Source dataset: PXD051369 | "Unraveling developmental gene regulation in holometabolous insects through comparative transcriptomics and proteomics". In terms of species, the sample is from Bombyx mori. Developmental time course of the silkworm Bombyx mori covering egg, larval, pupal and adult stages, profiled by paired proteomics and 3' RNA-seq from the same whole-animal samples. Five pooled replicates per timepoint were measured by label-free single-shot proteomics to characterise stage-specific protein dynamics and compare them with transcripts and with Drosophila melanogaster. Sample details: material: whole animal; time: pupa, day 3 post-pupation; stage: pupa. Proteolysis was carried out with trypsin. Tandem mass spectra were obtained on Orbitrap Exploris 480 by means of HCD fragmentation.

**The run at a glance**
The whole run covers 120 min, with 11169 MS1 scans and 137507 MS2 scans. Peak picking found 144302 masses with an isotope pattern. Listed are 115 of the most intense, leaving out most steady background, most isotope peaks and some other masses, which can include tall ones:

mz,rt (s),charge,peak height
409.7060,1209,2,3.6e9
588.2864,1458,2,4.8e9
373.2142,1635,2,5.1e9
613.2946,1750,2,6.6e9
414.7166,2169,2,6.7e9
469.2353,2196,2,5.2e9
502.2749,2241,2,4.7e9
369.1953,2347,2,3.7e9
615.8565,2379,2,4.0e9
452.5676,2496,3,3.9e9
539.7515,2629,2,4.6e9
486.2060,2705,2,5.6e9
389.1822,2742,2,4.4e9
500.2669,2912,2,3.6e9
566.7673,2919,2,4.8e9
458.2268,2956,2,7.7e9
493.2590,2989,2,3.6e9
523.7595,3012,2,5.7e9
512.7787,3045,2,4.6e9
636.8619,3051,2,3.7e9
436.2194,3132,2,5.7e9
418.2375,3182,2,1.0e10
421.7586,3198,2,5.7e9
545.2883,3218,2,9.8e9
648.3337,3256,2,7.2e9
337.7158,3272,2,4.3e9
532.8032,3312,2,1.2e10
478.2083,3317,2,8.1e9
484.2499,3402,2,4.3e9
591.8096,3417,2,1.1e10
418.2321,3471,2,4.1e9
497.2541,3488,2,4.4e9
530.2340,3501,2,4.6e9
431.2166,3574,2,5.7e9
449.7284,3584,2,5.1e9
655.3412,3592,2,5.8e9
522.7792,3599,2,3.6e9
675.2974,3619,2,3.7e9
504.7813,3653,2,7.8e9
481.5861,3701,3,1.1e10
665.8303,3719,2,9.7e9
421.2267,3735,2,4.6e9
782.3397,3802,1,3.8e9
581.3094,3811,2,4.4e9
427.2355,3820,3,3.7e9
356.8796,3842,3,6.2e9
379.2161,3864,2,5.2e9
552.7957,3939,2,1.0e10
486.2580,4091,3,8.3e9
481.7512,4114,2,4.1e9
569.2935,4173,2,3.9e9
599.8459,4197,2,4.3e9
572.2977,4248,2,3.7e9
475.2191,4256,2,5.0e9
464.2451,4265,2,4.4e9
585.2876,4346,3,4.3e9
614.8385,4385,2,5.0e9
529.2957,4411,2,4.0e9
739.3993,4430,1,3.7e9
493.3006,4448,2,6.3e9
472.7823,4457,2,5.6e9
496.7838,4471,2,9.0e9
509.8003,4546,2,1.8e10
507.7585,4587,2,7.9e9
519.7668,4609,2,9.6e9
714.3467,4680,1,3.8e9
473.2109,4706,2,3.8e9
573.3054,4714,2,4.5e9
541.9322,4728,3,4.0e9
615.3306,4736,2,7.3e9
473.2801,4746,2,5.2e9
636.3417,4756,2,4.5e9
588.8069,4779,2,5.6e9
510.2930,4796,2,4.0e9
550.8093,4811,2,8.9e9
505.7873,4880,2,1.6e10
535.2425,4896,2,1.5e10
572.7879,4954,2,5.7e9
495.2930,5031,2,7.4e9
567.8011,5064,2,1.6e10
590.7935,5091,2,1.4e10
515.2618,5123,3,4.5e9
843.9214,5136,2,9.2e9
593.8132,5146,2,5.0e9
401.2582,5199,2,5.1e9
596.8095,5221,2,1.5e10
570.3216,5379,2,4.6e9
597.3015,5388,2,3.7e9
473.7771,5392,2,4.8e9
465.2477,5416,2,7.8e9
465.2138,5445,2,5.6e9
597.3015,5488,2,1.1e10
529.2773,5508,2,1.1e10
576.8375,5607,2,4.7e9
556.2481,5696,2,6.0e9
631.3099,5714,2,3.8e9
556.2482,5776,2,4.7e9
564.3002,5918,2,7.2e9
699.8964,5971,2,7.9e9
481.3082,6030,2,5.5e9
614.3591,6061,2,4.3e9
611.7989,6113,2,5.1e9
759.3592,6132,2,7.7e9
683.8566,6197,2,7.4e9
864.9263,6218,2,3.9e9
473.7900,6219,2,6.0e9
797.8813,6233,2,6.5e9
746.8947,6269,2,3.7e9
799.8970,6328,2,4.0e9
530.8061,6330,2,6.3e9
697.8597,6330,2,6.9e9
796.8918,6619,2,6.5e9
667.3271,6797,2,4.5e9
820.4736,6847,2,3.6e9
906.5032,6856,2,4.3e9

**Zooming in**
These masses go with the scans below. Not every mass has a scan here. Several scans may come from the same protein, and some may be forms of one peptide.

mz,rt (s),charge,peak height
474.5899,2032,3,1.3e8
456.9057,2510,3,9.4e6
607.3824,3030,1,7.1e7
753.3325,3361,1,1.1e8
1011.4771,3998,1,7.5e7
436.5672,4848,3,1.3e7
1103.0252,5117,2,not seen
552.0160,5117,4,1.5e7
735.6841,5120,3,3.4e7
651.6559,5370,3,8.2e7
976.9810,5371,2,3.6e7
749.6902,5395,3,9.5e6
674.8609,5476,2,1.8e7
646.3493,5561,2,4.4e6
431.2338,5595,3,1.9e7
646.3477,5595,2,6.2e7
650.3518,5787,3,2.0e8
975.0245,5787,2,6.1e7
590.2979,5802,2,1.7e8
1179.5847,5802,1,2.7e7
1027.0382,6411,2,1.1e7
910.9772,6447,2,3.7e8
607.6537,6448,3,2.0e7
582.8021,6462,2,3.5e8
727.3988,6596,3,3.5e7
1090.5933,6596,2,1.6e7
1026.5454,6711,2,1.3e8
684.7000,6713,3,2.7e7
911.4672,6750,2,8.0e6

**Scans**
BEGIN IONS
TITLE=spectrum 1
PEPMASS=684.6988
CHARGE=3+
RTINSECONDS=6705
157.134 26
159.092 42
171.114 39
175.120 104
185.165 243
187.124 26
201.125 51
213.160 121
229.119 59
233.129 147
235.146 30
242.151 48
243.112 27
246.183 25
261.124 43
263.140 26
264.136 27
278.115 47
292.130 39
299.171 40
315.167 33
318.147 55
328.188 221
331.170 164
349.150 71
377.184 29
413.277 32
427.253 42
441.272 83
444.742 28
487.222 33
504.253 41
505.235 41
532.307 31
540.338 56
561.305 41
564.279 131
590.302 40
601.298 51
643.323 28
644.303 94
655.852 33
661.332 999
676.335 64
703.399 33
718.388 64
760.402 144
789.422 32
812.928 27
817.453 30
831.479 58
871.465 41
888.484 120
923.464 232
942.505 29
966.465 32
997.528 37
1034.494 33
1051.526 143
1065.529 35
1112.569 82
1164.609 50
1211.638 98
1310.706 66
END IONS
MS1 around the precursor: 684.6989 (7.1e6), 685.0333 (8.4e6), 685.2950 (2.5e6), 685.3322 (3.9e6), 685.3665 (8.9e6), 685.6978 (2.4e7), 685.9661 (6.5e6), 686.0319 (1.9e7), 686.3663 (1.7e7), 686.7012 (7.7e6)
Interpretation: IVDIVYNALQYVPPYER
Confidence: 0.99
Fragment annotation:
175.120  y1
185.165  a2
201.125  int. DI-CO
213.160  b2
229.119  int. DI
233.129  int. PY-CO
235.146  int. VY-CO
242.151  int. LQ
261.124  int. PY
263.140  int. VY
264.136  int. QY-CO
278.115  int. YN
292.130  int. QY
299.171  int. NAL
328.188  b3
331.170  y5^2
349.150  int. YNA
377.184  int. VYN
413.277  a4
427.253  int. VDIV
441.272  b4
487.222  int. PPYE
540.338  b5
564.279  y4
643.323  y5-H2O
644.303  y5-NH3
661.332  y5
703.399  b6
760.402  y6
817.453  b7
871.465  b8-NH3
888.484  b8
923.464  y7
1034.494  y8-NH3
1051.526  y8
1164.609  y9

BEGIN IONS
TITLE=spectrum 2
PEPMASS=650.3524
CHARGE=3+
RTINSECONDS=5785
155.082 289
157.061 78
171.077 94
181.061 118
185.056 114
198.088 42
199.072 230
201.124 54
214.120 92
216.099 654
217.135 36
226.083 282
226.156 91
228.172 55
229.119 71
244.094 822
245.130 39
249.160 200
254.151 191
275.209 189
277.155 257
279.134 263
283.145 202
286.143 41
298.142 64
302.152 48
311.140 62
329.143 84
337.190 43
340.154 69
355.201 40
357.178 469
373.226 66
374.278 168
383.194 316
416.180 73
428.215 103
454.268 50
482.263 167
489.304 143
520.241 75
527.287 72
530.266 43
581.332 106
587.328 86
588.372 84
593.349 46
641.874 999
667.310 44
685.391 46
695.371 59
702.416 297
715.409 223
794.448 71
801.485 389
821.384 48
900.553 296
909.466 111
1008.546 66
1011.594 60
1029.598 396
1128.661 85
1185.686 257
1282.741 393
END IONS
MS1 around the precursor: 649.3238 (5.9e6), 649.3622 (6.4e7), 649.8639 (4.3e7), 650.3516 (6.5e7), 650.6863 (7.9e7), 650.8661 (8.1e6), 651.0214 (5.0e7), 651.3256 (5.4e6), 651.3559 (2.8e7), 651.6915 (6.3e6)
Interpretation: NELYFPGVEVVNVDVKK
Confidence: 0.99
Fragment annotation:
155.082  int. PG
201.124  int. VE-CO
214.120  int. VN
216.099  a2
217.135  int. FP-CO
226.083  b2-H2O
228.172  int. VK
229.119  int. VE
244.094  b2
245.130  int. FP
249.160  int. LY-CO
254.151  int. PGV
275.209  y2
277.155  int. LY
283.145  int. YF-CO
286.143  int. GVE
302.152  int. FPG
311.140  int. YF
340.154  b3-NH3
357.178  b3
374.278  y3
383.194  int. PGVE
428.215  int. VNVD
482.263  int. PGVEV
489.304  y4
520.241  b4
581.332  int. PGVEVV
588.372  y5
593.349  y11^2
641.874  y12^2
667.310  b5
685.391  y6-NH3
702.416  y6
715.409  y13^2
801.485  y7
821.384  b7
900.553  y8
1011.594  y9-H2O
1029.598  y9
1128.661  y10
1185.686  y11
1282.741  y12

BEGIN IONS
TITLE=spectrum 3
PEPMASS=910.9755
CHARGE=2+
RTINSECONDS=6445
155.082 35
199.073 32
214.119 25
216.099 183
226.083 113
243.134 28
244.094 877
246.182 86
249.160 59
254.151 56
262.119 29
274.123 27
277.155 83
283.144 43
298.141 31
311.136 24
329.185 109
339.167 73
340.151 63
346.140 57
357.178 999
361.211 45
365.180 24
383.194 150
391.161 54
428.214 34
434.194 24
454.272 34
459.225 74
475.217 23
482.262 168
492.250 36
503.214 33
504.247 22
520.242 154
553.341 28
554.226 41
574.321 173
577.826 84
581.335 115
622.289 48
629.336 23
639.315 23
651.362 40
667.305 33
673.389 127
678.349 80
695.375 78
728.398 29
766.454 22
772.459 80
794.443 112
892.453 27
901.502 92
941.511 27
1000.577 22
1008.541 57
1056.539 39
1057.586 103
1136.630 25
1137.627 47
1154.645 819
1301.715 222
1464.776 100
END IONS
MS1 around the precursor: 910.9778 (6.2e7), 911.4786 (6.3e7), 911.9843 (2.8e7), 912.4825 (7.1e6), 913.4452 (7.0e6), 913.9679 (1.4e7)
Compared with scan 2, this peptide measures about 128.10 Da lighter. Shared peaks include that scan's b2, b3, b4 and b5. Shifted by that mass: scan 2's y3 to 246.182 (y2 here), y4 to 361.211 (y3 here), y6 to 574.321 (y5 here), y7 to 673.389 (y6 here), y8 to 772.459 (y7 here).
Interpretation: NELYFPGVEVVNVDVK
Confidence: 0.99
Fragment annotation:
155.082  int. PG
214.119  int. VN
216.099  a2
226.083  b2-H2O
243.134  int. EL
244.094  b2
246.182  y2
249.160  int. LY-CO
254.151  int. PGV
277.155  int. LY
329.185  a3
339.167  b3-H2O
340.151  b3-NH3
357.178  b3
361.211  y3
383.194  int. PGVE
428.214  int. VNVD
482.262  int. PGVEV
492.250  a4
503.214  b4-NH3
520.242  b4
574.321  y5
577.826  y11^2
581.335  int. PGVEVV
639.315  a5
651.362  y12^2
667.305  b5
673.389  y6
772.459  y7
901.502  y8
1000.577  y9
1057.586  y10
1136.630  y11-H2O
1137.627  y11-NH3
1154.645  y11
1301.715  y12
1464.776  y13

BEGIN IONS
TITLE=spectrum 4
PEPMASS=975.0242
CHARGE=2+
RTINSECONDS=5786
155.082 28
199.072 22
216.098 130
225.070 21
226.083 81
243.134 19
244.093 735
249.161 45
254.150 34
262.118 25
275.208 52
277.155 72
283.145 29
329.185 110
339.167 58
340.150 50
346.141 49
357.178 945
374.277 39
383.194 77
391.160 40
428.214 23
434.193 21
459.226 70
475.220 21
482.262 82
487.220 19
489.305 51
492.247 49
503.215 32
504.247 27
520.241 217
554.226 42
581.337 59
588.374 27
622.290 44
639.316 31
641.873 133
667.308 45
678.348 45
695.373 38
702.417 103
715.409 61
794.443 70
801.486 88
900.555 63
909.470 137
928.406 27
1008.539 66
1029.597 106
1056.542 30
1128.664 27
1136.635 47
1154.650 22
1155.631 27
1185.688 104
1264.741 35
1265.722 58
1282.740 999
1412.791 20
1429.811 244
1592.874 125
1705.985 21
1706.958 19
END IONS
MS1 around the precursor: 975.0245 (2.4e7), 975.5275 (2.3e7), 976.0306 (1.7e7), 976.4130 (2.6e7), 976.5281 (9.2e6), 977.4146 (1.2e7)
Same neutral mass as scan 2, at another charge and at about the same time. Shared peaks include scan 2's y7, y8, y9, y10, y11, y12, y12^2 and y13^2.
Interpretation: NELYFPGVEVVNVDVKK
Confidence: 0.99
Fragment annotation:
155.082  int. PG
216.098  a2
226.083  b2-H2O
243.134  int. EL
244.093  b2
249.161  int. LY-CO
254.150  int. PGV
275.208  y2
277.155  int. LY
329.185  a3
339.167  b3-H2O
340.150  b3-NH3
357.178  b3
374.277  y3
383.194  int. PGVE
428.214  int. VNVD
482.262  int. PGVEV
489.305  y4
492.247  a4
503.215  b4-NH3
520.241  b4
588.374  y5
639.316  a5
641.873  y12^2
667.308  b5
702.417  y6
715.409  y13^2
801.486  y7
900.555  y8
1029.597  y9
1128.664  y10
1185.688  y11
1264.741  y12-H2O
1265.722  y12-NH3
1282.740  y12
1412.791  y13-NH3
1429.811  y13
1592.874  y14

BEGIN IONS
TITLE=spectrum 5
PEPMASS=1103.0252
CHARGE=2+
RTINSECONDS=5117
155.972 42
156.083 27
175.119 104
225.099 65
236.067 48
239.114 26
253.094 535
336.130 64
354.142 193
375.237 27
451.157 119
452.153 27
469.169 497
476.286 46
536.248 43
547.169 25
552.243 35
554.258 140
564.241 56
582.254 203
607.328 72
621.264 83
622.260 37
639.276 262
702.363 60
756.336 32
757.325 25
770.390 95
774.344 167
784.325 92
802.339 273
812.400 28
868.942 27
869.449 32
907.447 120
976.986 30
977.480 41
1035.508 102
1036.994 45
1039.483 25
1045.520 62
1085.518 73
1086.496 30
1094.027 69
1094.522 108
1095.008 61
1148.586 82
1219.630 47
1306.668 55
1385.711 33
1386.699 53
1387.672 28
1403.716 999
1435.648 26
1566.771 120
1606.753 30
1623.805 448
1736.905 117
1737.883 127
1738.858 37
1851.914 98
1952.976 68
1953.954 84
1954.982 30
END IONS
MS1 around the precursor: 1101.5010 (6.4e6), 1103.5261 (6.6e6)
Interpretation: DHTDIGYPSALQHYMTTVR
Confidence: 0.99
Fragment annotation:
175.119  y1
225.099  a2
239.114  int. HT
253.094  b2
336.130  b3-H2O
354.142  b3
375.237  y3
451.157  b4-H2O
469.169  b4
476.286  y4
554.258  a5
564.241  b5-H2O
582.254  b5
607.328  y5
621.264  b6-H2O
639.276  b6
702.363  y12^2
770.390  y6
774.344  a7
784.325  b7-H2O
802.339  b7
812.400  y14^2
868.942  y15^2
869.449  y15^2 isotope
907.447  y7
976.986  y17^2
977.480  y17^2 isotope
1035.508  y8
1036.994  y18-NH3^2
1045.520  y18^2
1094.027  parent-H2O^2
1094.522  parent-NH3^2
1148.586  y9
1219.630  y10
1306.668  y11
1385.711  y12-H2O
1386.699  y12-NH3
1403.716  y12
1435.648  b13
1566.771  y13
1623.805  y14
1736.905  y15
1851.914  y16
1952.976  y17

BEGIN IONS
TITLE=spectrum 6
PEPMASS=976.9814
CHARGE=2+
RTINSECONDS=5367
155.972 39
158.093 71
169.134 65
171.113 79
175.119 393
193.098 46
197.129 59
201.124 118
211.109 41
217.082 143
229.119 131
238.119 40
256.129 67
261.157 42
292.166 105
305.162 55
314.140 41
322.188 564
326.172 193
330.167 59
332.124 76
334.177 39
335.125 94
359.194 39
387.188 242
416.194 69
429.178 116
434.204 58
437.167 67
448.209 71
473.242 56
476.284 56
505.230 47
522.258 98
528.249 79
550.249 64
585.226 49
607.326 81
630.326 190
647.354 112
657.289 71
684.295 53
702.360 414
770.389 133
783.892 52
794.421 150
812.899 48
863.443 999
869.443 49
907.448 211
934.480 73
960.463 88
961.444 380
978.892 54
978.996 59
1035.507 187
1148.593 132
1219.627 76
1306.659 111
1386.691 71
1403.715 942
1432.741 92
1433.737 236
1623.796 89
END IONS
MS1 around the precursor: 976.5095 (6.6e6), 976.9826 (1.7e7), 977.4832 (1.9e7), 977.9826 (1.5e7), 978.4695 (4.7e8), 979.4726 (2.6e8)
Relative to scan 5, this peptide measures about 252.09 Da lighter. Shared peaks include scan 5's y7, y8, y9, y10, y11, y12, y12^2 and y14. Shifted by that mass: scan 5's b4 to 217.082 (b2 here), b5 to 330.167 (b3 here), b6 to 387.188 (b4 here), b7 to 550.249 (b5 here).
Interpretation: TDIGYPSALQHYMTTVR
Confidence: 0.99
Fragment annotation:
158.093  y1-NH3
175.119  y1
217.082  b2
238.119  int. PSA-H2O
256.129  int. PSA
330.167  b3
334.177  int. IGY
359.194  a4
387.188  b4
476.284  y4
522.258  a5
550.249  b5
607.326  y5
702.360  y12^2
770.389  y6
783.892  y13^2
907.448  y7
1035.507  y8
1148.593  y9
1219.627  y10
1306.659  y11
1386.691  y12-NH3
1403.715  y12
1623.796  y14

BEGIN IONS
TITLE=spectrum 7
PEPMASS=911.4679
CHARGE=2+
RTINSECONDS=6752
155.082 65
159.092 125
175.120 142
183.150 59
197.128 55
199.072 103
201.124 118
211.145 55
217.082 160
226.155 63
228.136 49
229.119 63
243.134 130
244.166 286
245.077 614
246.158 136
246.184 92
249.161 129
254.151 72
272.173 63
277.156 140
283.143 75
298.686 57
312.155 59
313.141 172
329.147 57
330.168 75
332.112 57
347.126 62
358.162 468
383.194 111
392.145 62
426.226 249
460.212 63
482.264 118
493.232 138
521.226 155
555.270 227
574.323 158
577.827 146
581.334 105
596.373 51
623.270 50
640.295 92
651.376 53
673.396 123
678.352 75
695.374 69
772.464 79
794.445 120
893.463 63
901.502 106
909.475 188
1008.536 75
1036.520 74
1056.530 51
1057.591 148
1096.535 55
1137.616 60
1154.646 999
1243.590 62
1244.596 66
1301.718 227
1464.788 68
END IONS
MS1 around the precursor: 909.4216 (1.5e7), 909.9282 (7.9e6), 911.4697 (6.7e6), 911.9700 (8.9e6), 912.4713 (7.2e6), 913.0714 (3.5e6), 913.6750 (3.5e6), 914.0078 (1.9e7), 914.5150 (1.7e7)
Compared with scan 3, this peptide measures about 0.98 Da heavier. Shared peaks include scan 3's y6, y7, y8, y10, y11, y11^2, y12 and y13. Moved by the same mass: scan 3's b2 to 245.077, b3 to 358.162, b4 to 521.226.
Interpretation: N[Deamidated]ELYFPGVEVVNVDVK
Confidence: 0.98
Fragment annotation:
155.082  int. PG
201.124  int. VE-CO
217.082  a2
229.119  int. VE
243.134  int. EL
245.077  b2
246.184  y2
249.161  int. LY-CO
254.151  int. PGV
277.156  int. LY
329.147  int. NVD
330.168  a3
358.162  b3
383.194  int. PGVE
482.264  int. PGVEV
493.232  a4
521.226  b4
574.323  y5
577.827  y11^2
581.334  int. PGVEVV
673.396  y6
772.464  y7
901.502  y8
1057.591  y10
1137.616  y11-NH3
1154.646  y11
1301.718  y12
1464.788  y13

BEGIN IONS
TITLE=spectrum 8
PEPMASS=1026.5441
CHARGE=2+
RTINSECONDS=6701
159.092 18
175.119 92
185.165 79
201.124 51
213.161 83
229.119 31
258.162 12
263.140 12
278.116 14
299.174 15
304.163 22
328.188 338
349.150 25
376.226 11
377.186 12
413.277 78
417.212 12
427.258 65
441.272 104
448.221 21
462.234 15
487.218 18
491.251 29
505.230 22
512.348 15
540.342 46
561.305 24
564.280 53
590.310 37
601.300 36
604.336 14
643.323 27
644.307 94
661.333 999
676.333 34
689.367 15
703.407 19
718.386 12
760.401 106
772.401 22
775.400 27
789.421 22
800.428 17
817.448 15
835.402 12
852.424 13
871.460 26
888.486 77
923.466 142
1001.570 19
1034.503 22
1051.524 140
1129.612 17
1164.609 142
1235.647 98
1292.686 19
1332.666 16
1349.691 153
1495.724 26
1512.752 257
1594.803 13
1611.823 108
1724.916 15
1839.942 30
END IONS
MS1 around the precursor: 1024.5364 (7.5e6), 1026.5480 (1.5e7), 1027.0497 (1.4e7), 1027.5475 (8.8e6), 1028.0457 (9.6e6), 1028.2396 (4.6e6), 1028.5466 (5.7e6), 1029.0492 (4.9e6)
Same neutral mass as scan 1, at another charge and at about the same time. Recurring here: that scan's b8, y1, y4, y5, y6, y7, y8 and y9.
Interpretation: IVDIVYNALQYVPPYER
Confidence: 0.99
Fragment annotation:
175.119  y1
185.165  a2
201.124  int. DI-CO
213.161  b2
229.119  int. DI
263.140  int. VY
278.116  int. YN
299.174  int. NAL
304.163  y2
328.188  b3
349.150  int. YNA
376.226  int. IVY
377.186  int. VYN
413.277  a4
427.258  int. VDIV
441.272  b4
448.221  int. VYNA
462.234  int. YNAL
487.218  int. PPYE
491.251  int. DIVY
512.348  a5
540.342  b5
564.280  y4
643.323  y5-H2O
644.307  y5-NH3
661.333  y5
703.407  b6
760.401  y6
800.428  b7-NH3
817.448  b7
871.460  b8-NH3
888.486  b8
923.466  y7
1001.570  b9
1034.503  y8-NH3
1051.524  y8
1164.609  y9
1235.647  y10
1292.686  b11
1332.666  y11-NH3
1349.691  y11
1495.724  y12-NH3
1512.752  y12
1594.803  y13-NH3
1611.823  y13
1724.916  y14
1839.942  y15

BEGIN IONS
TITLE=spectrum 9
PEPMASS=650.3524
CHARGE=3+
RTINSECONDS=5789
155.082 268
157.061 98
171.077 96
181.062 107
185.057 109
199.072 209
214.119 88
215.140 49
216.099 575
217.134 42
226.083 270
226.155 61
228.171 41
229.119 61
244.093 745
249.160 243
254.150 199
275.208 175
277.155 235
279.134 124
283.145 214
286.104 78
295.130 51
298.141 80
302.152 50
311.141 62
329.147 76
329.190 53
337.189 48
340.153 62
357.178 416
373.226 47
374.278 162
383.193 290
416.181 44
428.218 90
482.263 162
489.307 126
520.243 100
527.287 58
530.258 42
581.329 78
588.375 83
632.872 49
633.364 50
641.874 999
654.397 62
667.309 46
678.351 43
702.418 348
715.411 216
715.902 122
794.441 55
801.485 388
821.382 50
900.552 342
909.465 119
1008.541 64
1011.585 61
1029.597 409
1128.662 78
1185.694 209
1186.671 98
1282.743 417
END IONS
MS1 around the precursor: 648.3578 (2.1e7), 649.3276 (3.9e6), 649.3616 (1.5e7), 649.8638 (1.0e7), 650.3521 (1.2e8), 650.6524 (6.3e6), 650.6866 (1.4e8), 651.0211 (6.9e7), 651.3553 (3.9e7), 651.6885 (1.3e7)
Same precursor as scan 2 and at about the same time. Recurring here: that scan's y7, y8, y9, y10, y11, y12, y12^2 and y13^2.
Interpretation: NELYFPGVEVVNVDVKK
Confidence: 0.99
Fragment annotation:
155.082  int. PG
214.119  int. VN
216.099  a2
226.083  b2-H2O
228.171  int. VK
229.119  int. VE
244.093  b2
249.160  int. LY-CO
254.150  int. PGV
275.208  y2
277.155  int. LY
283.145  int. YF-CO
302.152  int. FPG
311.141  int. YF
329.147  int. NVD
340.153  b3-NH3
357.178  b3
374.278  y3
383.193  int. PGVE
428.218  int. VNVD
482.263  int. PGVEV
489.307  y4
520.243  b4
581.329  int. PGVEVV
588.375  y5
632.872  y12-H2O^2
633.364  y12-NH3^2
641.874  y12^2
667.309  b5
702.418  y6
715.411  y13^2
801.485  y7
821.382  b7
900.552  y8
1011.585  y9-H2O
1029.597  y9
1128.662  y10
1185.694  y11
1282.743  y12

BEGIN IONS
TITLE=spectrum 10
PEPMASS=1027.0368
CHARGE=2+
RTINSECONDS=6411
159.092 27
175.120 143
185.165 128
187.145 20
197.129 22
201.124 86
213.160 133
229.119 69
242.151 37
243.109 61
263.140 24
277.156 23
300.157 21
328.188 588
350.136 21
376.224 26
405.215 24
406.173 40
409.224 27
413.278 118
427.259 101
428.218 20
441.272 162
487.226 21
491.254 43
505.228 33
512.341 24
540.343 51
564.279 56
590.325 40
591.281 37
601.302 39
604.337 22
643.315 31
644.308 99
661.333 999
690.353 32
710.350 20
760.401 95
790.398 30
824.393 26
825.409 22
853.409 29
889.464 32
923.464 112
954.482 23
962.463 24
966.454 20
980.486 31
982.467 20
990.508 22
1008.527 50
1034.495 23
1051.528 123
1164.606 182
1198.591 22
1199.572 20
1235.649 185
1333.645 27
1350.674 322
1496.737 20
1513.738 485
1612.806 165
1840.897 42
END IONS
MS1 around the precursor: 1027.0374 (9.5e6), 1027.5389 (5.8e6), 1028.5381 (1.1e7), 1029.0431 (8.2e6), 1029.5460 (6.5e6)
Compared with scan 1, the neutral mass is about 0.98 Da heavier. Recurring here: that scan's b5, y1, y4, y5, y6, y7, y8 and y9. Moved by the same mass: scan 1's b8 to 889.464.
Interpretation: IVDIVYN[Deamidated]ALQYVPPYER
Confidence: 0.99
Fragment annotation:
175.120  y1
185.165  a2
197.129  int. VP
201.124  int. DI-CO
213.160  b2
229.119  int. DI
242.151  int. LQ
263.140  int. VY
300.157  int. N[Deamidated]AL
328.188  b3
350.136  int. YN[Deamidated]A
376.224  int. IVY
405.215  int. LQY
413.278  a4
427.259  int. VDIV
428.218  int. N[Deamidated]ALQ
441.272  b4
491.254  int. DIVY
540.343  b5
564.279  y4
644.308  y5-NH3
661.333  y5
760.401  y6
889.464  b8
923.464  y7
1034.495  y8-NH3
1051.528  y8
1164.606  y9
1235.649  y10
1333.645  y11-NH3
1350.674  y11
1513.738  y12
1612.806  y13

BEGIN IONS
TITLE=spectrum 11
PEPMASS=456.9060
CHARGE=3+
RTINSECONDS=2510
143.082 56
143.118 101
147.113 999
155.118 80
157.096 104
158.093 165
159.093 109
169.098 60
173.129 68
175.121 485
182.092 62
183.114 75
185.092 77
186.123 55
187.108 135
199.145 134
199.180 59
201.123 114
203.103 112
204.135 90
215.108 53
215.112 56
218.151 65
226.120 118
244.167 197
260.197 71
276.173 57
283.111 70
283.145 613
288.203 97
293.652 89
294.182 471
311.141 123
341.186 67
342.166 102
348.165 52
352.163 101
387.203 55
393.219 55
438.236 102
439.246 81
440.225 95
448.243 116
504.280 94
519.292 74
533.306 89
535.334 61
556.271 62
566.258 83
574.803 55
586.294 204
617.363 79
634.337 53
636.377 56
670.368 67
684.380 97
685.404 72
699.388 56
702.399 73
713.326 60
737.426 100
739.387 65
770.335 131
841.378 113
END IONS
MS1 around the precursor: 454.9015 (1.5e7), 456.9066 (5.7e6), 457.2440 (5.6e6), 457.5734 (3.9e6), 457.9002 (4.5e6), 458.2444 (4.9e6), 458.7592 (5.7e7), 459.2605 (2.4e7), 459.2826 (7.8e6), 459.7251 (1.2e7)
Interpretation: TTEDK[Carbamidomethyl]TTFQIK
Confidence: 0.65
Next best: TTED[Carbamidomethyl]KTTFQIK - 0.05; another sequence or form - 0.30
Fragment annotation (first sequence):
147.113  y1
185.092  b2-H2O
186.123  y3-NH3^2
203.103  b2
260.197  y2
519.292  y8^2
535.334  y4
574.803  y9-H2O^2
634.337  y10^2
636.377  y5
737.426  y6

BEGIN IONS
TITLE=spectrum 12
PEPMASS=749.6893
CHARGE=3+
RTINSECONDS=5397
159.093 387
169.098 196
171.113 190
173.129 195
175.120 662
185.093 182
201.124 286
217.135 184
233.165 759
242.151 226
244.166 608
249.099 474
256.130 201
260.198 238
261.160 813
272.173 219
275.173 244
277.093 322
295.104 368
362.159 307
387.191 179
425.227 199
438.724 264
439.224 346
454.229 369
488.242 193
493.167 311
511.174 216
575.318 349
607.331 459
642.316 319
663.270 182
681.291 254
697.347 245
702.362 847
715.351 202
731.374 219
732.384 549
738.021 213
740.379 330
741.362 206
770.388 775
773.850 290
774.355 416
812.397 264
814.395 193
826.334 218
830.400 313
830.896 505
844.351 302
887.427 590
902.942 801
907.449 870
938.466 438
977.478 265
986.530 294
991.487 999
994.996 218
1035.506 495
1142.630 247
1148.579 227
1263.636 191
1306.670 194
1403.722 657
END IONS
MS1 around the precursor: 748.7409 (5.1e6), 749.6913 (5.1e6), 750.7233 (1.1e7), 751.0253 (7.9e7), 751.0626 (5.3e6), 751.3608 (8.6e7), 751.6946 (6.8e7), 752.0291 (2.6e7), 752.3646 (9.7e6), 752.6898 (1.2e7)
Compared with scan 5, the neutral mass is about 42.01 Da heavier. Shared peaks include scan 5's y6, y7, y8, y9, y11, y12, y12^2 and y14^2. Moved by the same mass: scan 5's b2 to 295.104, b4 to 511.174, b6 to 681.291, b7 to 844.351.
Interpretation: [Acetyl]-DHTDIGYPSALQHYMTTVR
Confidence: 0.90
Fragment annotation:
175.120  y1
256.130  int. PSA
277.093  b2-H2O
295.104  b2
387.191  int. TDIG
454.229  y7^2
493.167  b4-H2O
511.174  b4
607.331  y5
663.270  b6-H2O
681.291  b6
697.347  y18^3
702.362  y12^2
770.388  y6
812.397  y14^2
826.334  b7-H2O
844.351  b7
907.449  y7
1035.506  y8
1148.579  y9
1306.670  y11
1403.722  y12

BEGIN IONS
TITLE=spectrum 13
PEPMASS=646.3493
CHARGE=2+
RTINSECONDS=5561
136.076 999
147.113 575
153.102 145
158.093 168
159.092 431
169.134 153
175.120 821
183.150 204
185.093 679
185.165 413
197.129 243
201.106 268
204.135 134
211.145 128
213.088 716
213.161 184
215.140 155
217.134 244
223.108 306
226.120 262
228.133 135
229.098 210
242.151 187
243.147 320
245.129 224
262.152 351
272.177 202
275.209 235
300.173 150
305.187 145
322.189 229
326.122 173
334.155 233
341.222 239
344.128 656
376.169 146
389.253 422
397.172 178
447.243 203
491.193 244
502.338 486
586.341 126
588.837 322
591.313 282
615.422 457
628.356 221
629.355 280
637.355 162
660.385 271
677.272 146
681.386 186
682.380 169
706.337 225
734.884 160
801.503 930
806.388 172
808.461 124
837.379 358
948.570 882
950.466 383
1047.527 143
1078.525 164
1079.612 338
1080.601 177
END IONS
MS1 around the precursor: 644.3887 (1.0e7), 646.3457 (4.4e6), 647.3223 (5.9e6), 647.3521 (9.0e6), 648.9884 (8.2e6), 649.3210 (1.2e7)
Interpretation: DPMFWIINKK
Confidence: 0.99
Fragment annotation:
147.113  y1
159.092  immonium W
185.093  a2
213.088  b2
275.209  y2
326.122  b3-H2O
341.222  int. IIN
344.128  b3
376.169  int. PMF
389.253  y3
447.243  int. FWI
491.193  b4
502.338  y4
588.837  y9^2
615.422  y5
677.272  b5
801.503  y6
948.570  y7
1079.612  y8

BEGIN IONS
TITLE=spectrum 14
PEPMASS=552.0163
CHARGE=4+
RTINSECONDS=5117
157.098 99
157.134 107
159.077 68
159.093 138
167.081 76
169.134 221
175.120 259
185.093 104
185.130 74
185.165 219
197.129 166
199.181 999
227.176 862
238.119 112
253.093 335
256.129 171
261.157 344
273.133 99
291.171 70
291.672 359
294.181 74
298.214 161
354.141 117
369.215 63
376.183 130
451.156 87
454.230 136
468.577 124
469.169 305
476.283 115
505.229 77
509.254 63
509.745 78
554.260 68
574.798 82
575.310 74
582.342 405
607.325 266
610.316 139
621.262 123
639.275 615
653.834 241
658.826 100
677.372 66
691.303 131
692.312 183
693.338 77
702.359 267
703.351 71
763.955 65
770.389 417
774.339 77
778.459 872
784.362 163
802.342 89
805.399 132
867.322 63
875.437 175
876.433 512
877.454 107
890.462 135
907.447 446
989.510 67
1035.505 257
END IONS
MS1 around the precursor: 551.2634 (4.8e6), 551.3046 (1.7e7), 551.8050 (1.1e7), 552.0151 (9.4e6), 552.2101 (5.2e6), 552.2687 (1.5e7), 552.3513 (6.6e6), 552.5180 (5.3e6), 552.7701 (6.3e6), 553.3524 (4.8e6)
The same neutral mass as scan 5, at another charge and at about the same time. Recurring here: that scan's b7, y1, y4, y5, y6, y7, y8 and y12^2.
Interpretation: DHTDIGYPSALQHYMTTVR
Confidence: 0.99
Fragment annotation:
175.120  y1
238.119  int. PSA-H2O
253.093  b2
256.129  int. PSA
354.141  b3
369.215  int. PSAL
451.156  b4-H2O
454.230  y7^2
468.577  y12^3
469.169  b4
476.283  y4
509.254  y8-H2O^2
509.745  y8-NH3^2
574.798  y9^2
607.325  y5
610.316  y10^2
621.262  b6-H2O
639.275  b6
653.834  y11^2
702.359  y12^2
770.389  y6
774.339  a7
802.342  b7
907.447  y7
1035.505  y8

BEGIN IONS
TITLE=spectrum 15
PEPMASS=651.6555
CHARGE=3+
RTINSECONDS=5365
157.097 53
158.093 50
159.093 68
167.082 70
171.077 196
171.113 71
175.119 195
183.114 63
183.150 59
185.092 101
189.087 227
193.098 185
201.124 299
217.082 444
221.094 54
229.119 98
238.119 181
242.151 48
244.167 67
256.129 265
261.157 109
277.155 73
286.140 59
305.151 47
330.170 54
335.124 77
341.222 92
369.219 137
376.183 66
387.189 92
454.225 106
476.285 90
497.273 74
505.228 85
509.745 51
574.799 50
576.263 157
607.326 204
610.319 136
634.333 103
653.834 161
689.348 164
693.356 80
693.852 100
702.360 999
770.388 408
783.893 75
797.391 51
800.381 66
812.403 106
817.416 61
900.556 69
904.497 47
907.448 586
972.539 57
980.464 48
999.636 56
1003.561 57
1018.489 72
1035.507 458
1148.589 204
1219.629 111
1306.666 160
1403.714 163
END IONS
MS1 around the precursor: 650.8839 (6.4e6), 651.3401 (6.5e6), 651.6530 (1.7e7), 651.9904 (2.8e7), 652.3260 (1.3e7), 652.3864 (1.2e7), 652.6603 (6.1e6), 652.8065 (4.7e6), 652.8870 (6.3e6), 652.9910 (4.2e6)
Same neutral mass as scan 6, in a different charge state and at about the same time. Shared peaks include scan 6's y7, y8, y9, y10, y11, y12, y12^2 and y13^2.
Interpretation: TDIGYPSALQHYMTTVR
Confidence: 0.99
Fragment annotation:
157.097  int. PS-CO
158.093  y1-NH3
167.082  int. PS-H2O
171.113  int. IG
175.119  y1
183.114  int. TV-H2O
185.092  int. PS
189.087  a2
193.098  int. GY-CO
201.124  int. TV
217.082  b2
221.094  int. GY
229.119  int. DI
238.119  int. PSA-H2O
242.151  int. LQ
256.129  int. PSA
286.140  int. DIG
330.170  b3
387.189  b4
454.225  y7^2
476.285  y4
497.273  int. PSALQ
509.745  y8-NH3^2
574.799  y9^2
607.326  y5
610.319  y10^2
634.333  int. PSALQH
653.834  y11^2
693.356  y12-H2O^2
693.852  y12-NH3^2
702.360  y12^2
770.388  y6
783.893  y13^2
812.403  y14^2
907.448  y7
1018.489  y8-NH3
1035.507  y8
1148.589  y9
1219.629  y10
1306.666  y11
1403.714  y12

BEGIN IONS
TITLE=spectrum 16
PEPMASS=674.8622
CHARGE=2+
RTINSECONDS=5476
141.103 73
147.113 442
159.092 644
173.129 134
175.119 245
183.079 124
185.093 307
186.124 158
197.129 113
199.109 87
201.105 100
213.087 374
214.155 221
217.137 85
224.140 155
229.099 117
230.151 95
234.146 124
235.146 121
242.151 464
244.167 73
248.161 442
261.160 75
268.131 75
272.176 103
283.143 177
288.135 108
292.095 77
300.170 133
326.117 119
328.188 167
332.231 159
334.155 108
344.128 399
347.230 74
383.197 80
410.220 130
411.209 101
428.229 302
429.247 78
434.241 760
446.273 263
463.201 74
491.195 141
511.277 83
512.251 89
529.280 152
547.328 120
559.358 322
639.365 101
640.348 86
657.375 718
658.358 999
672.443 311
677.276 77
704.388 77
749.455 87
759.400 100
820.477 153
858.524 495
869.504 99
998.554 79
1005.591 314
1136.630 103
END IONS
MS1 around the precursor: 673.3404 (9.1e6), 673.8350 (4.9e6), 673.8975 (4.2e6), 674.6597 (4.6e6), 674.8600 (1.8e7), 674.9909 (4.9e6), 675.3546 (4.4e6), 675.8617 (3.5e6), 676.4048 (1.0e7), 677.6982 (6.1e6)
Relative to scan 13, the neutral mass is about 57.03 Da heavier. The peaks in common include that scan's b2, b3, b4, b5 and y1. Moved by the same mass: scan 13's y2 to 332.231, y3 to 446.273, y4 to 559.358, y5 to 672.443, y6 to 858.524.
Interpretation: DPMFWIINK[Carbamidomethyl]K
Confidence: 0.85
Next best: another sequence or form - 0.15
Fragment annotation:
147.113  y1
159.092  immonium W
185.093  a2
213.087  b2
326.117  b3-H2O
332.231  y2
344.128  b3
429.247  y3-NH3
446.273  y3
463.201  a4
491.195  b4
559.358  y4
672.443  y5
677.276  b5
858.524  y6
1005.591  y7
1136.630  y8

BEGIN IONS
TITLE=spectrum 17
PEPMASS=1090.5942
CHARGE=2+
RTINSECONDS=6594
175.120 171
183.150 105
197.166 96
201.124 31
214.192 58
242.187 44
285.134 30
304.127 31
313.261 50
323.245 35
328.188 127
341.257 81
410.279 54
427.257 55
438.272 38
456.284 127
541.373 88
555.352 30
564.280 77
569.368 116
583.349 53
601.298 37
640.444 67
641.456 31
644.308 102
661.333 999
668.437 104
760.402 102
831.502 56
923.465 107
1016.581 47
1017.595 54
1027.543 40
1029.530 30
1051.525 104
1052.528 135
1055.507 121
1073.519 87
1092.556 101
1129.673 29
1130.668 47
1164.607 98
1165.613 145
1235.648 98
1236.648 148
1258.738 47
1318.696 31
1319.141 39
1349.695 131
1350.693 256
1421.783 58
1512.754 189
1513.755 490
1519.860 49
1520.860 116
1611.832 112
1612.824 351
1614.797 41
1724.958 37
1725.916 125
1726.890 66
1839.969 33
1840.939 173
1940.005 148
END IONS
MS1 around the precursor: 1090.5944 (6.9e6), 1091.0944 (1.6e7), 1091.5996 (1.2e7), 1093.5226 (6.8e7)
Compared with scan 1, the neutral mass is about 128.10 Da heavier. Shared peaks include scan 1's y1, y4, y5, y6, y7, y8 and y9. Shifted by that mass: scan 1's b2 to 341.257 (b3 here), b3 to 456.284 (b4 here), b4 to 569.368 (b5 here), b5 to 668.437 (b6 here), b6 to 831.502 (b7 here).
Interpretation: KIVDIVYNALQYVPPYER
Confidence: 0.99
Fragment annotation:
175.120  y1
214.192  a2
242.187  b2
313.261  a3
323.245  b3-H2O
328.188  int. IVD
341.257  b3
427.257  int. VDIV
438.272  b4-H2O
456.284  b4
541.373  a5
564.280  y4
569.368  b5
640.444  a6
644.308  y5-NH3
661.333  y5
668.437  b6
760.402  y6
831.502  b7
923.465  y7
1016.581  b9
1051.525  y8
1052.528  y8 isotope
1129.673  b10
1164.607  y9
1235.648  y10
1236.648  y10 isotope
1349.695  y11
1512.754  y12
1519.860  b13
1611.832  y13

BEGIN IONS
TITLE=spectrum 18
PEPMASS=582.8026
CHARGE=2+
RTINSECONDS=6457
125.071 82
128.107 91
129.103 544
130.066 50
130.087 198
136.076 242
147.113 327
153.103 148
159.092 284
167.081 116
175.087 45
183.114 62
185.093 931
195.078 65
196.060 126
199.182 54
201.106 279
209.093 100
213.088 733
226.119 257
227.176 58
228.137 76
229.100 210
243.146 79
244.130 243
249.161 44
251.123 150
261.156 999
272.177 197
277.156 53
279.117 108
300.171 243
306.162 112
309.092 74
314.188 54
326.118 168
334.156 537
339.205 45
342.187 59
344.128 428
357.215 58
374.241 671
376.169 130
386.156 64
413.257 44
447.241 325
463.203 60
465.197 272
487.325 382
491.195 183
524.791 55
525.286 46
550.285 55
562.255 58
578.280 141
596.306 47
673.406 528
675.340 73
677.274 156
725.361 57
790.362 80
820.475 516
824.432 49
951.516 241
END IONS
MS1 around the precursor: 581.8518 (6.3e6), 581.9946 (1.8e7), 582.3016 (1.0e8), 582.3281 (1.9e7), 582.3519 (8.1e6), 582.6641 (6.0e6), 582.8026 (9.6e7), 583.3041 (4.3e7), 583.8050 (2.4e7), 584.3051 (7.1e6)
Interpretation: DPMFWIINK with an M+1 precursor
Confidence: 0.99
Fragment annotation:
129.103  y1-H2O
130.087  y1-NH3
147.113  y1
159.092  immonium W
185.093  a2
195.078  b2-H2O
199.182  int. II-CO
201.106  int. PM-CO
213.088  b2
227.176  int. II
228.137  int. IN
229.100  int. PM
243.146  y2-H2O
244.130  y2-NH3
251.123  int. MF-CO
261.156  y2
272.177  int. WI-CO
279.117  int. MF
300.171  int. WI
306.162  int. FW-CO
326.118  b3-H2O
334.156  int. FW
344.128  b3
357.215  y3-NH3
374.241  y3
376.169  int. PMF
413.257  int. WII
447.241  int. FWI
463.203  a4
465.197  int. MFW
487.325  y4
491.195  b4
524.791  y8^2
578.280  int. MFWI
673.406  y5
677.274  b5
790.362  b6
820.475  y6
951.516  y7

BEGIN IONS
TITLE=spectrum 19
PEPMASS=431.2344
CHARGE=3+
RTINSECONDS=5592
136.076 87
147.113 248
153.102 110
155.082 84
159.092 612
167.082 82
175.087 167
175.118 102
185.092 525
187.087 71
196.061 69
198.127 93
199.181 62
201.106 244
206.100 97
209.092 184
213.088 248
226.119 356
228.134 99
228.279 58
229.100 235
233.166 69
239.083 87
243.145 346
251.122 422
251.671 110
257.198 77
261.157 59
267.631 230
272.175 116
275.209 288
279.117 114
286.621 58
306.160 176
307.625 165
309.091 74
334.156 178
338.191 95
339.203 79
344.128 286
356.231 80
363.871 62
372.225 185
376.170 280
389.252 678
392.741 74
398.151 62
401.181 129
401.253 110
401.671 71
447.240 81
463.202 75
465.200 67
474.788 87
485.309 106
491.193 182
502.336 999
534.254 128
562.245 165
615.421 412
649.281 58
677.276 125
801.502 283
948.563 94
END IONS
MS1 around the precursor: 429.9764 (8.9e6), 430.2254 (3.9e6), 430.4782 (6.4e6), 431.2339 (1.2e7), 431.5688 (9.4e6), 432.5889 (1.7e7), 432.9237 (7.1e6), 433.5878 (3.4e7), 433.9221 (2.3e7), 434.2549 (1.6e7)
Same neutral mass as scan 13, at another charge. Shared peaks include that scan's b5, y1, y2, y3, y4, y5, y6 and y7.
Interpretation: DPMFWIINKK
Confidence: 0.99
Fragment annotation:
147.113  y1
159.092  immonium W
185.092  a2
201.106  int. PM-CO
213.088  b2
228.134  int. IN
229.100  int. PM
243.145  int. NK
251.122  int. MF-CO
251.671  y4^2
257.198  y2-H2O
275.209  y2
279.117  int. MF
306.160  int. FW-CO
334.156  int. FW
344.128  b3
356.231  int. INK
372.225  y3-NH3
376.170  int. PMF
389.252  y3
392.741  y6-NH3^2
401.253  y6^2
447.240  int. FWI
463.202  a4
465.200  int. MFW
474.788  y7^2
485.309  y4-NH3
491.193  b4
502.336  y4
562.245  int. PMFW
615.421  y5
649.281  a5
677.276  b5
801.502  y6
948.563  y7

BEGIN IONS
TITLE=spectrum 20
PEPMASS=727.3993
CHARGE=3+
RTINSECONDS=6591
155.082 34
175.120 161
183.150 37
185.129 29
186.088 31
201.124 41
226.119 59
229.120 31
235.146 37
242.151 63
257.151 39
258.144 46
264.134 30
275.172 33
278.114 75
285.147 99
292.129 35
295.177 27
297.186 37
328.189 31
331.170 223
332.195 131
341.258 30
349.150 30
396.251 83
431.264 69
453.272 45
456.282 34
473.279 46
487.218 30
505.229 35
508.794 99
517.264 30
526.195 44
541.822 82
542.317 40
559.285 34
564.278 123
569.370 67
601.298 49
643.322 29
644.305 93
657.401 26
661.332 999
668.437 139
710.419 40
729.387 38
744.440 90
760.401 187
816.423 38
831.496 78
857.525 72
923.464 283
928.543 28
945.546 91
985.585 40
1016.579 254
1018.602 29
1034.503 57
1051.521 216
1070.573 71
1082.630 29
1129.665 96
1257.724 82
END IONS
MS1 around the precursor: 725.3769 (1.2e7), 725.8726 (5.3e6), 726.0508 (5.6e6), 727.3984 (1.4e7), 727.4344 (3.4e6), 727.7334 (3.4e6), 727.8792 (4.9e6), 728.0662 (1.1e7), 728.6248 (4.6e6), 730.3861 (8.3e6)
The same neutral mass as scan 17, at another charge and at about the same time. The peaks in common include that scan's b9, b10, y1, y4, y5, y6, y7 and y8.
Interpretation: KIVDIVYNALQYVPPYER
Confidence: 0.99
Fragment annotation:
175.120  y1
185.129  int. AL
186.088  int. NA
201.124  int. DI-CO
229.120  int. DI
242.151  int. LQ
264.134  int. QY-CO
278.114  int. YN
292.129  int. QY
328.189  int. IVD
331.170  y5^2
341.258  b3
349.150  int. YNA
456.282  b4
473.279  b8^2
487.218  int. PPYE
508.794  b9^2
517.264  y8-H2O^2
564.278  y4
569.370  b5
643.322  y5-H2O
644.305  y5-NH3
661.332  y5
668.437  b6
760.401  y6
831.496  b7
923.464  y7
945.546  b8
1016.579  b9
1034.503  y8-NH3
1051.521  y8
1129.665  b10
1257.724  b11

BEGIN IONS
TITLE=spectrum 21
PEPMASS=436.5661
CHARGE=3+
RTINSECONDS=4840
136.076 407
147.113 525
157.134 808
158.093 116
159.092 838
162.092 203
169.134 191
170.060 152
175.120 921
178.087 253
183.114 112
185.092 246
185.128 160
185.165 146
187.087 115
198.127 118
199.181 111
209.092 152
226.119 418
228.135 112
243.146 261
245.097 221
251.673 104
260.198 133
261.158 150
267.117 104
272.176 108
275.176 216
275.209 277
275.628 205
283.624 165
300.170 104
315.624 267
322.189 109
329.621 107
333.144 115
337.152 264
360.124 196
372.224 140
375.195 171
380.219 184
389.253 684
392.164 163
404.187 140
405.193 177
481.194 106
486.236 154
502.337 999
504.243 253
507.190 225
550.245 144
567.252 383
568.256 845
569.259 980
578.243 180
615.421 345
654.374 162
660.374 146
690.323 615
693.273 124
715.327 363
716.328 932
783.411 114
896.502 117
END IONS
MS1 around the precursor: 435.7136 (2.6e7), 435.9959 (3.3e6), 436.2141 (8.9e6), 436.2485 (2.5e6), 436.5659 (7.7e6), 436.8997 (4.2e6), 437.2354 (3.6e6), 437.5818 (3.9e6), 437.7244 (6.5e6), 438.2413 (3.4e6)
Relative to scan 13, this peptide measures about 15.99 Da heavier. The peaks in common include scan 13's y1, y2, y3, y4 and y5. Shifted by that mass: that scan's b3 to 360.124, b4 to 507.190, b5 to 693.273.
Interpretation: DPM[Oxidation]FWIINKK
Confidence: 0.99
Fragment annotation:
147.113  y1
159.092  immonium W
185.092  a2
251.673  y4^2
275.209  y2
360.124  b3
372.224  y3-NH3
389.253  y3
392.164  int. PM[Oxidation]F
481.194  int. M[Oxidation]FW
502.337  y4
507.190  b4
578.243  int. PM[Oxidation]FW
615.421  y5
693.273  b5

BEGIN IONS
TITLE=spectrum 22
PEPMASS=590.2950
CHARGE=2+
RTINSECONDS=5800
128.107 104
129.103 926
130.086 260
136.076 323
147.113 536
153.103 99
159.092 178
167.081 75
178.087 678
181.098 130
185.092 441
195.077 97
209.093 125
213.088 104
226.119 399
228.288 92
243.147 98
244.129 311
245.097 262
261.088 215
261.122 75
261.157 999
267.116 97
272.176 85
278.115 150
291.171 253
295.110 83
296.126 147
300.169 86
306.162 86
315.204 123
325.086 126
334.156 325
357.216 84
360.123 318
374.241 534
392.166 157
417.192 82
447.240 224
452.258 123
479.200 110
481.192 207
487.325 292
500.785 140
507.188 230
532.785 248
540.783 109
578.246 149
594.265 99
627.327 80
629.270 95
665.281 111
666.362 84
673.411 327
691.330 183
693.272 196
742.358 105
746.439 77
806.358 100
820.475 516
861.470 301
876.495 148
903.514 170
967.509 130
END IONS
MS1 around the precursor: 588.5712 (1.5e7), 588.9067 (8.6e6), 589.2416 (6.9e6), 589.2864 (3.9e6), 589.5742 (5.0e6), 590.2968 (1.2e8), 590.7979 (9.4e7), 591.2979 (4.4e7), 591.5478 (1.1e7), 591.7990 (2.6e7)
Compared with scan 21, the neutral mass is about 128.10 Da lighter. Recurring here: that scan's b3, b4, b5 and y1. Moved by the same mass: scan 21's y3 to 261.157 (y2 here), y4 to 374.241 (y3 here), y5 to 487.325 (y4 here).
Interpretation: DPM[Oxidation]FWIINK
Confidence: 0.90
Fragment annotation:
129.103  y1-H2O
130.086  y1-NH3
147.113  y1
159.092  immonium W
185.092  a2
195.077  b2-H2O
213.088  b2
243.147  y2-H2O
244.129  y2-NH3
245.097  int. PM[Oxidation]
261.157  y2
267.116  int. M[Oxidation]F-CO
272.176  int. WI-CO
295.110  int. M[Oxidation]F
296.126  b3-CH4SO
300.169  int. WI
306.162  int. FW-CO
334.156  int. FW
357.216  y3-NH3
360.123  b3
374.241  y3
392.166  int. PM[Oxidation]F
447.240  int. FWI
479.200  a4
481.192  int. M[Oxidation]FW
487.325  y4
500.785  y8-CH4SO^2
507.188  b4
532.785  y8^2
578.246  int. PM[Oxidation]FW
629.270  b5-CH4SO
665.281  a5
673.411  y5
691.330  int. PM[Oxidation]FWI
693.272  b5
742.358  b6-CH4SO
806.358  b6
820.475  y6
903.514  y7-CH4SO
967.509  y7

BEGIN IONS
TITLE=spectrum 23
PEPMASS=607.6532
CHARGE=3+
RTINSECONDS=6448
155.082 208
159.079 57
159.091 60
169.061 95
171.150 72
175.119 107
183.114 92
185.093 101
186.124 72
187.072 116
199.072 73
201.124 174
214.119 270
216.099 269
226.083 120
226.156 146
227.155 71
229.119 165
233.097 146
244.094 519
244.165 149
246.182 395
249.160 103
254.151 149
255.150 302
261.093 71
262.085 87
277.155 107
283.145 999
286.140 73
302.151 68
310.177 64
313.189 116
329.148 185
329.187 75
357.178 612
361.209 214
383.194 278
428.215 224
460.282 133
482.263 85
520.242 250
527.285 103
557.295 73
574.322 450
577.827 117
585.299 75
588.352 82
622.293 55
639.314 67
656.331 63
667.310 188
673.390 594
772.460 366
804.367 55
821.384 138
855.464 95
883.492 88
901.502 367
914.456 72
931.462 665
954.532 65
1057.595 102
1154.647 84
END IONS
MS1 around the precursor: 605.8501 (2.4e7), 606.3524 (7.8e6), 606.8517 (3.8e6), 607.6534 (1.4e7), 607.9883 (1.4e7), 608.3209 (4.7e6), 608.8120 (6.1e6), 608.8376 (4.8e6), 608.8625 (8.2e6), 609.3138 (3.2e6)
The same neutral mass as scan 3, in a different charge state and at about the same time. Recurring here: that scan's y3, y5, y6, y7, y8, y10, y11 and y11^2.
Interpretation: NELYFPGVEVVNVDVK
Confidence: 0.99
Fragment annotation:
155.082  int. PG
186.124  int. VN-CO
201.124  int. VE-CO
214.119  int. VN
216.099  a2
226.083  b2-H2O
229.119  int. VE
244.094  b2
246.182  y2
249.160  int. LY-CO
254.151  int. PGV
277.155  int. LY
286.140  int. GVE
302.151  int. FPG
313.189  int. VVN
329.148  int. NVD
357.178  b3
361.209  y3
383.194  int. PGVE
428.215  int. VNVD
460.282  y4
482.263  int. PGVEV
520.242  b4
557.295  y5-NH3
574.322  y5
577.827  y11^2
639.314  a5
667.310  b5
673.390  y6
772.460  y7
804.367  b7-NH3
821.384  b7
883.492  y8-H2O
901.502  y8
1057.595  y10
1154.647  y11

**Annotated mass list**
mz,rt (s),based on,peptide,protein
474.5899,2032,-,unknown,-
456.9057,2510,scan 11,TTEDK[Carbamidomethyl]TTFQIK (uncertain),"Arylphorin subunit alpha (A0A8R2C8Y4), if the peptide is right"
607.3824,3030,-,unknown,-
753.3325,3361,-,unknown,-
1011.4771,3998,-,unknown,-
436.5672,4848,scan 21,DPM[Oxidation]FWIINKK,Arylphorin subunit alpha (A0A8R2C8Y4)
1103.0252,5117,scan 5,DHTDIGYPSALQHYMTTVR,Arylphorin subunit alpha (A0A8R2C8Y4)
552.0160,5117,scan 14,DHTDIGYPSALQHYMTTVR,Arylphorin subunit alpha (A0A8R2C8Y4)
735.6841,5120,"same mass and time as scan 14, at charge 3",DHTDIGYPSALQHYMTTVR,Arylphorin subunit alpha (A0A8R2C8Y4)
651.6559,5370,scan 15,TDIGYPSALQHYMTTVR,Arylphorin subunit alpha (A0A8R2C8Y4)
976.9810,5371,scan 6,TDIGYPSALQHYMTTVR,Arylphorin subunit alpha (A0A8R2C8Y4)
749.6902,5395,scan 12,[Acetyl]-DHTDIGYPSALQHYMTTVR,Arylphorin subunit alpha (A0A8R2C8Y4)
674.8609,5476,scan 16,DPMFWIINK[Carbamidomethyl]K,Arylphorin subunit alpha (A0A8R2C8Y4)
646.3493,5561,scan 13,DPMFWIINKK,Arylphorin subunit alpha (A0A8R2C8Y4)
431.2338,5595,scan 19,DPMFWIINKK,Arylphorin subunit alpha (A0A8R2C8Y4)
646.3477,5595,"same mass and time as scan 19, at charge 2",DPMFWIINKK,Arylphorin subunit alpha (A0A8R2C8Y4)
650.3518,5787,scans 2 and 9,NELYFPGVEVVNVDVKK,Arylphorin subunit alpha (A0A8R2C8Y4)
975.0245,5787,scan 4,NELYFPGVEVVNVDVKK,Arylphorin subunit alpha (A0A8R2C8Y4)
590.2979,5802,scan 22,DPM[Oxidation]FWIINK,Arylphorin subunit alpha (A0A8R2C8Y4)
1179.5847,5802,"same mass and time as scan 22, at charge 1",DPM[Oxidation]FWIINK,Arylphorin subunit alpha (A0A8R2C8Y4)
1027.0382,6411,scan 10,IVDIVYN[Deamidated]ALQYVPPYER,Arylphorin subunit alpha (A0A8R2C8Y4)
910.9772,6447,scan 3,NELYFPGVEVVNVDVK,Arylphorin subunit alpha (A0A8R2C8Y4)
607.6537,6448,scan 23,NELYFPGVEVVNVDVK,Arylphorin subunit alpha (A0A8R2C8Y4)
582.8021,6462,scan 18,DPMFWIINK with an M+1 precursor,Arylphorin subunit alpha (A0A8R2C8Y4)
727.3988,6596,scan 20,KIVDIVYNALQYVPPYER,Arylphorin subunit alpha (A0A8R2C8Y4)
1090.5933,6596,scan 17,KIVDIVYNALQYVPPYER,Arylphorin subunit alpha (A0A8R2C8Y4)
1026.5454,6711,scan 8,IVDIVYNALQYVPPYER,Arylphorin subunit alpha (A0A8R2C8Y4)
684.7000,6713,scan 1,IVDIVYNALQYVPPYER,Arylphorin subunit alpha (A0A8R2C8Y4)
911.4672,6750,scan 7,N[Deamidated]ELYFPGVEVVNVDVK,Arylphorin subunit alpha (A0A8R2C8Y4)

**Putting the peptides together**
- Scans 1, 2, 3, 4, 5, 6, 7, 8, 9, 10, 12, 13, 14, 15, 16, 17, 18, 19, 20, 21, 22 and 23: 8 peptides of Arylphorin subunit alpha (A0A8R2C8Y4). These scans cover residues 387-449 of its 907 residues. Scan 11 may belong here too.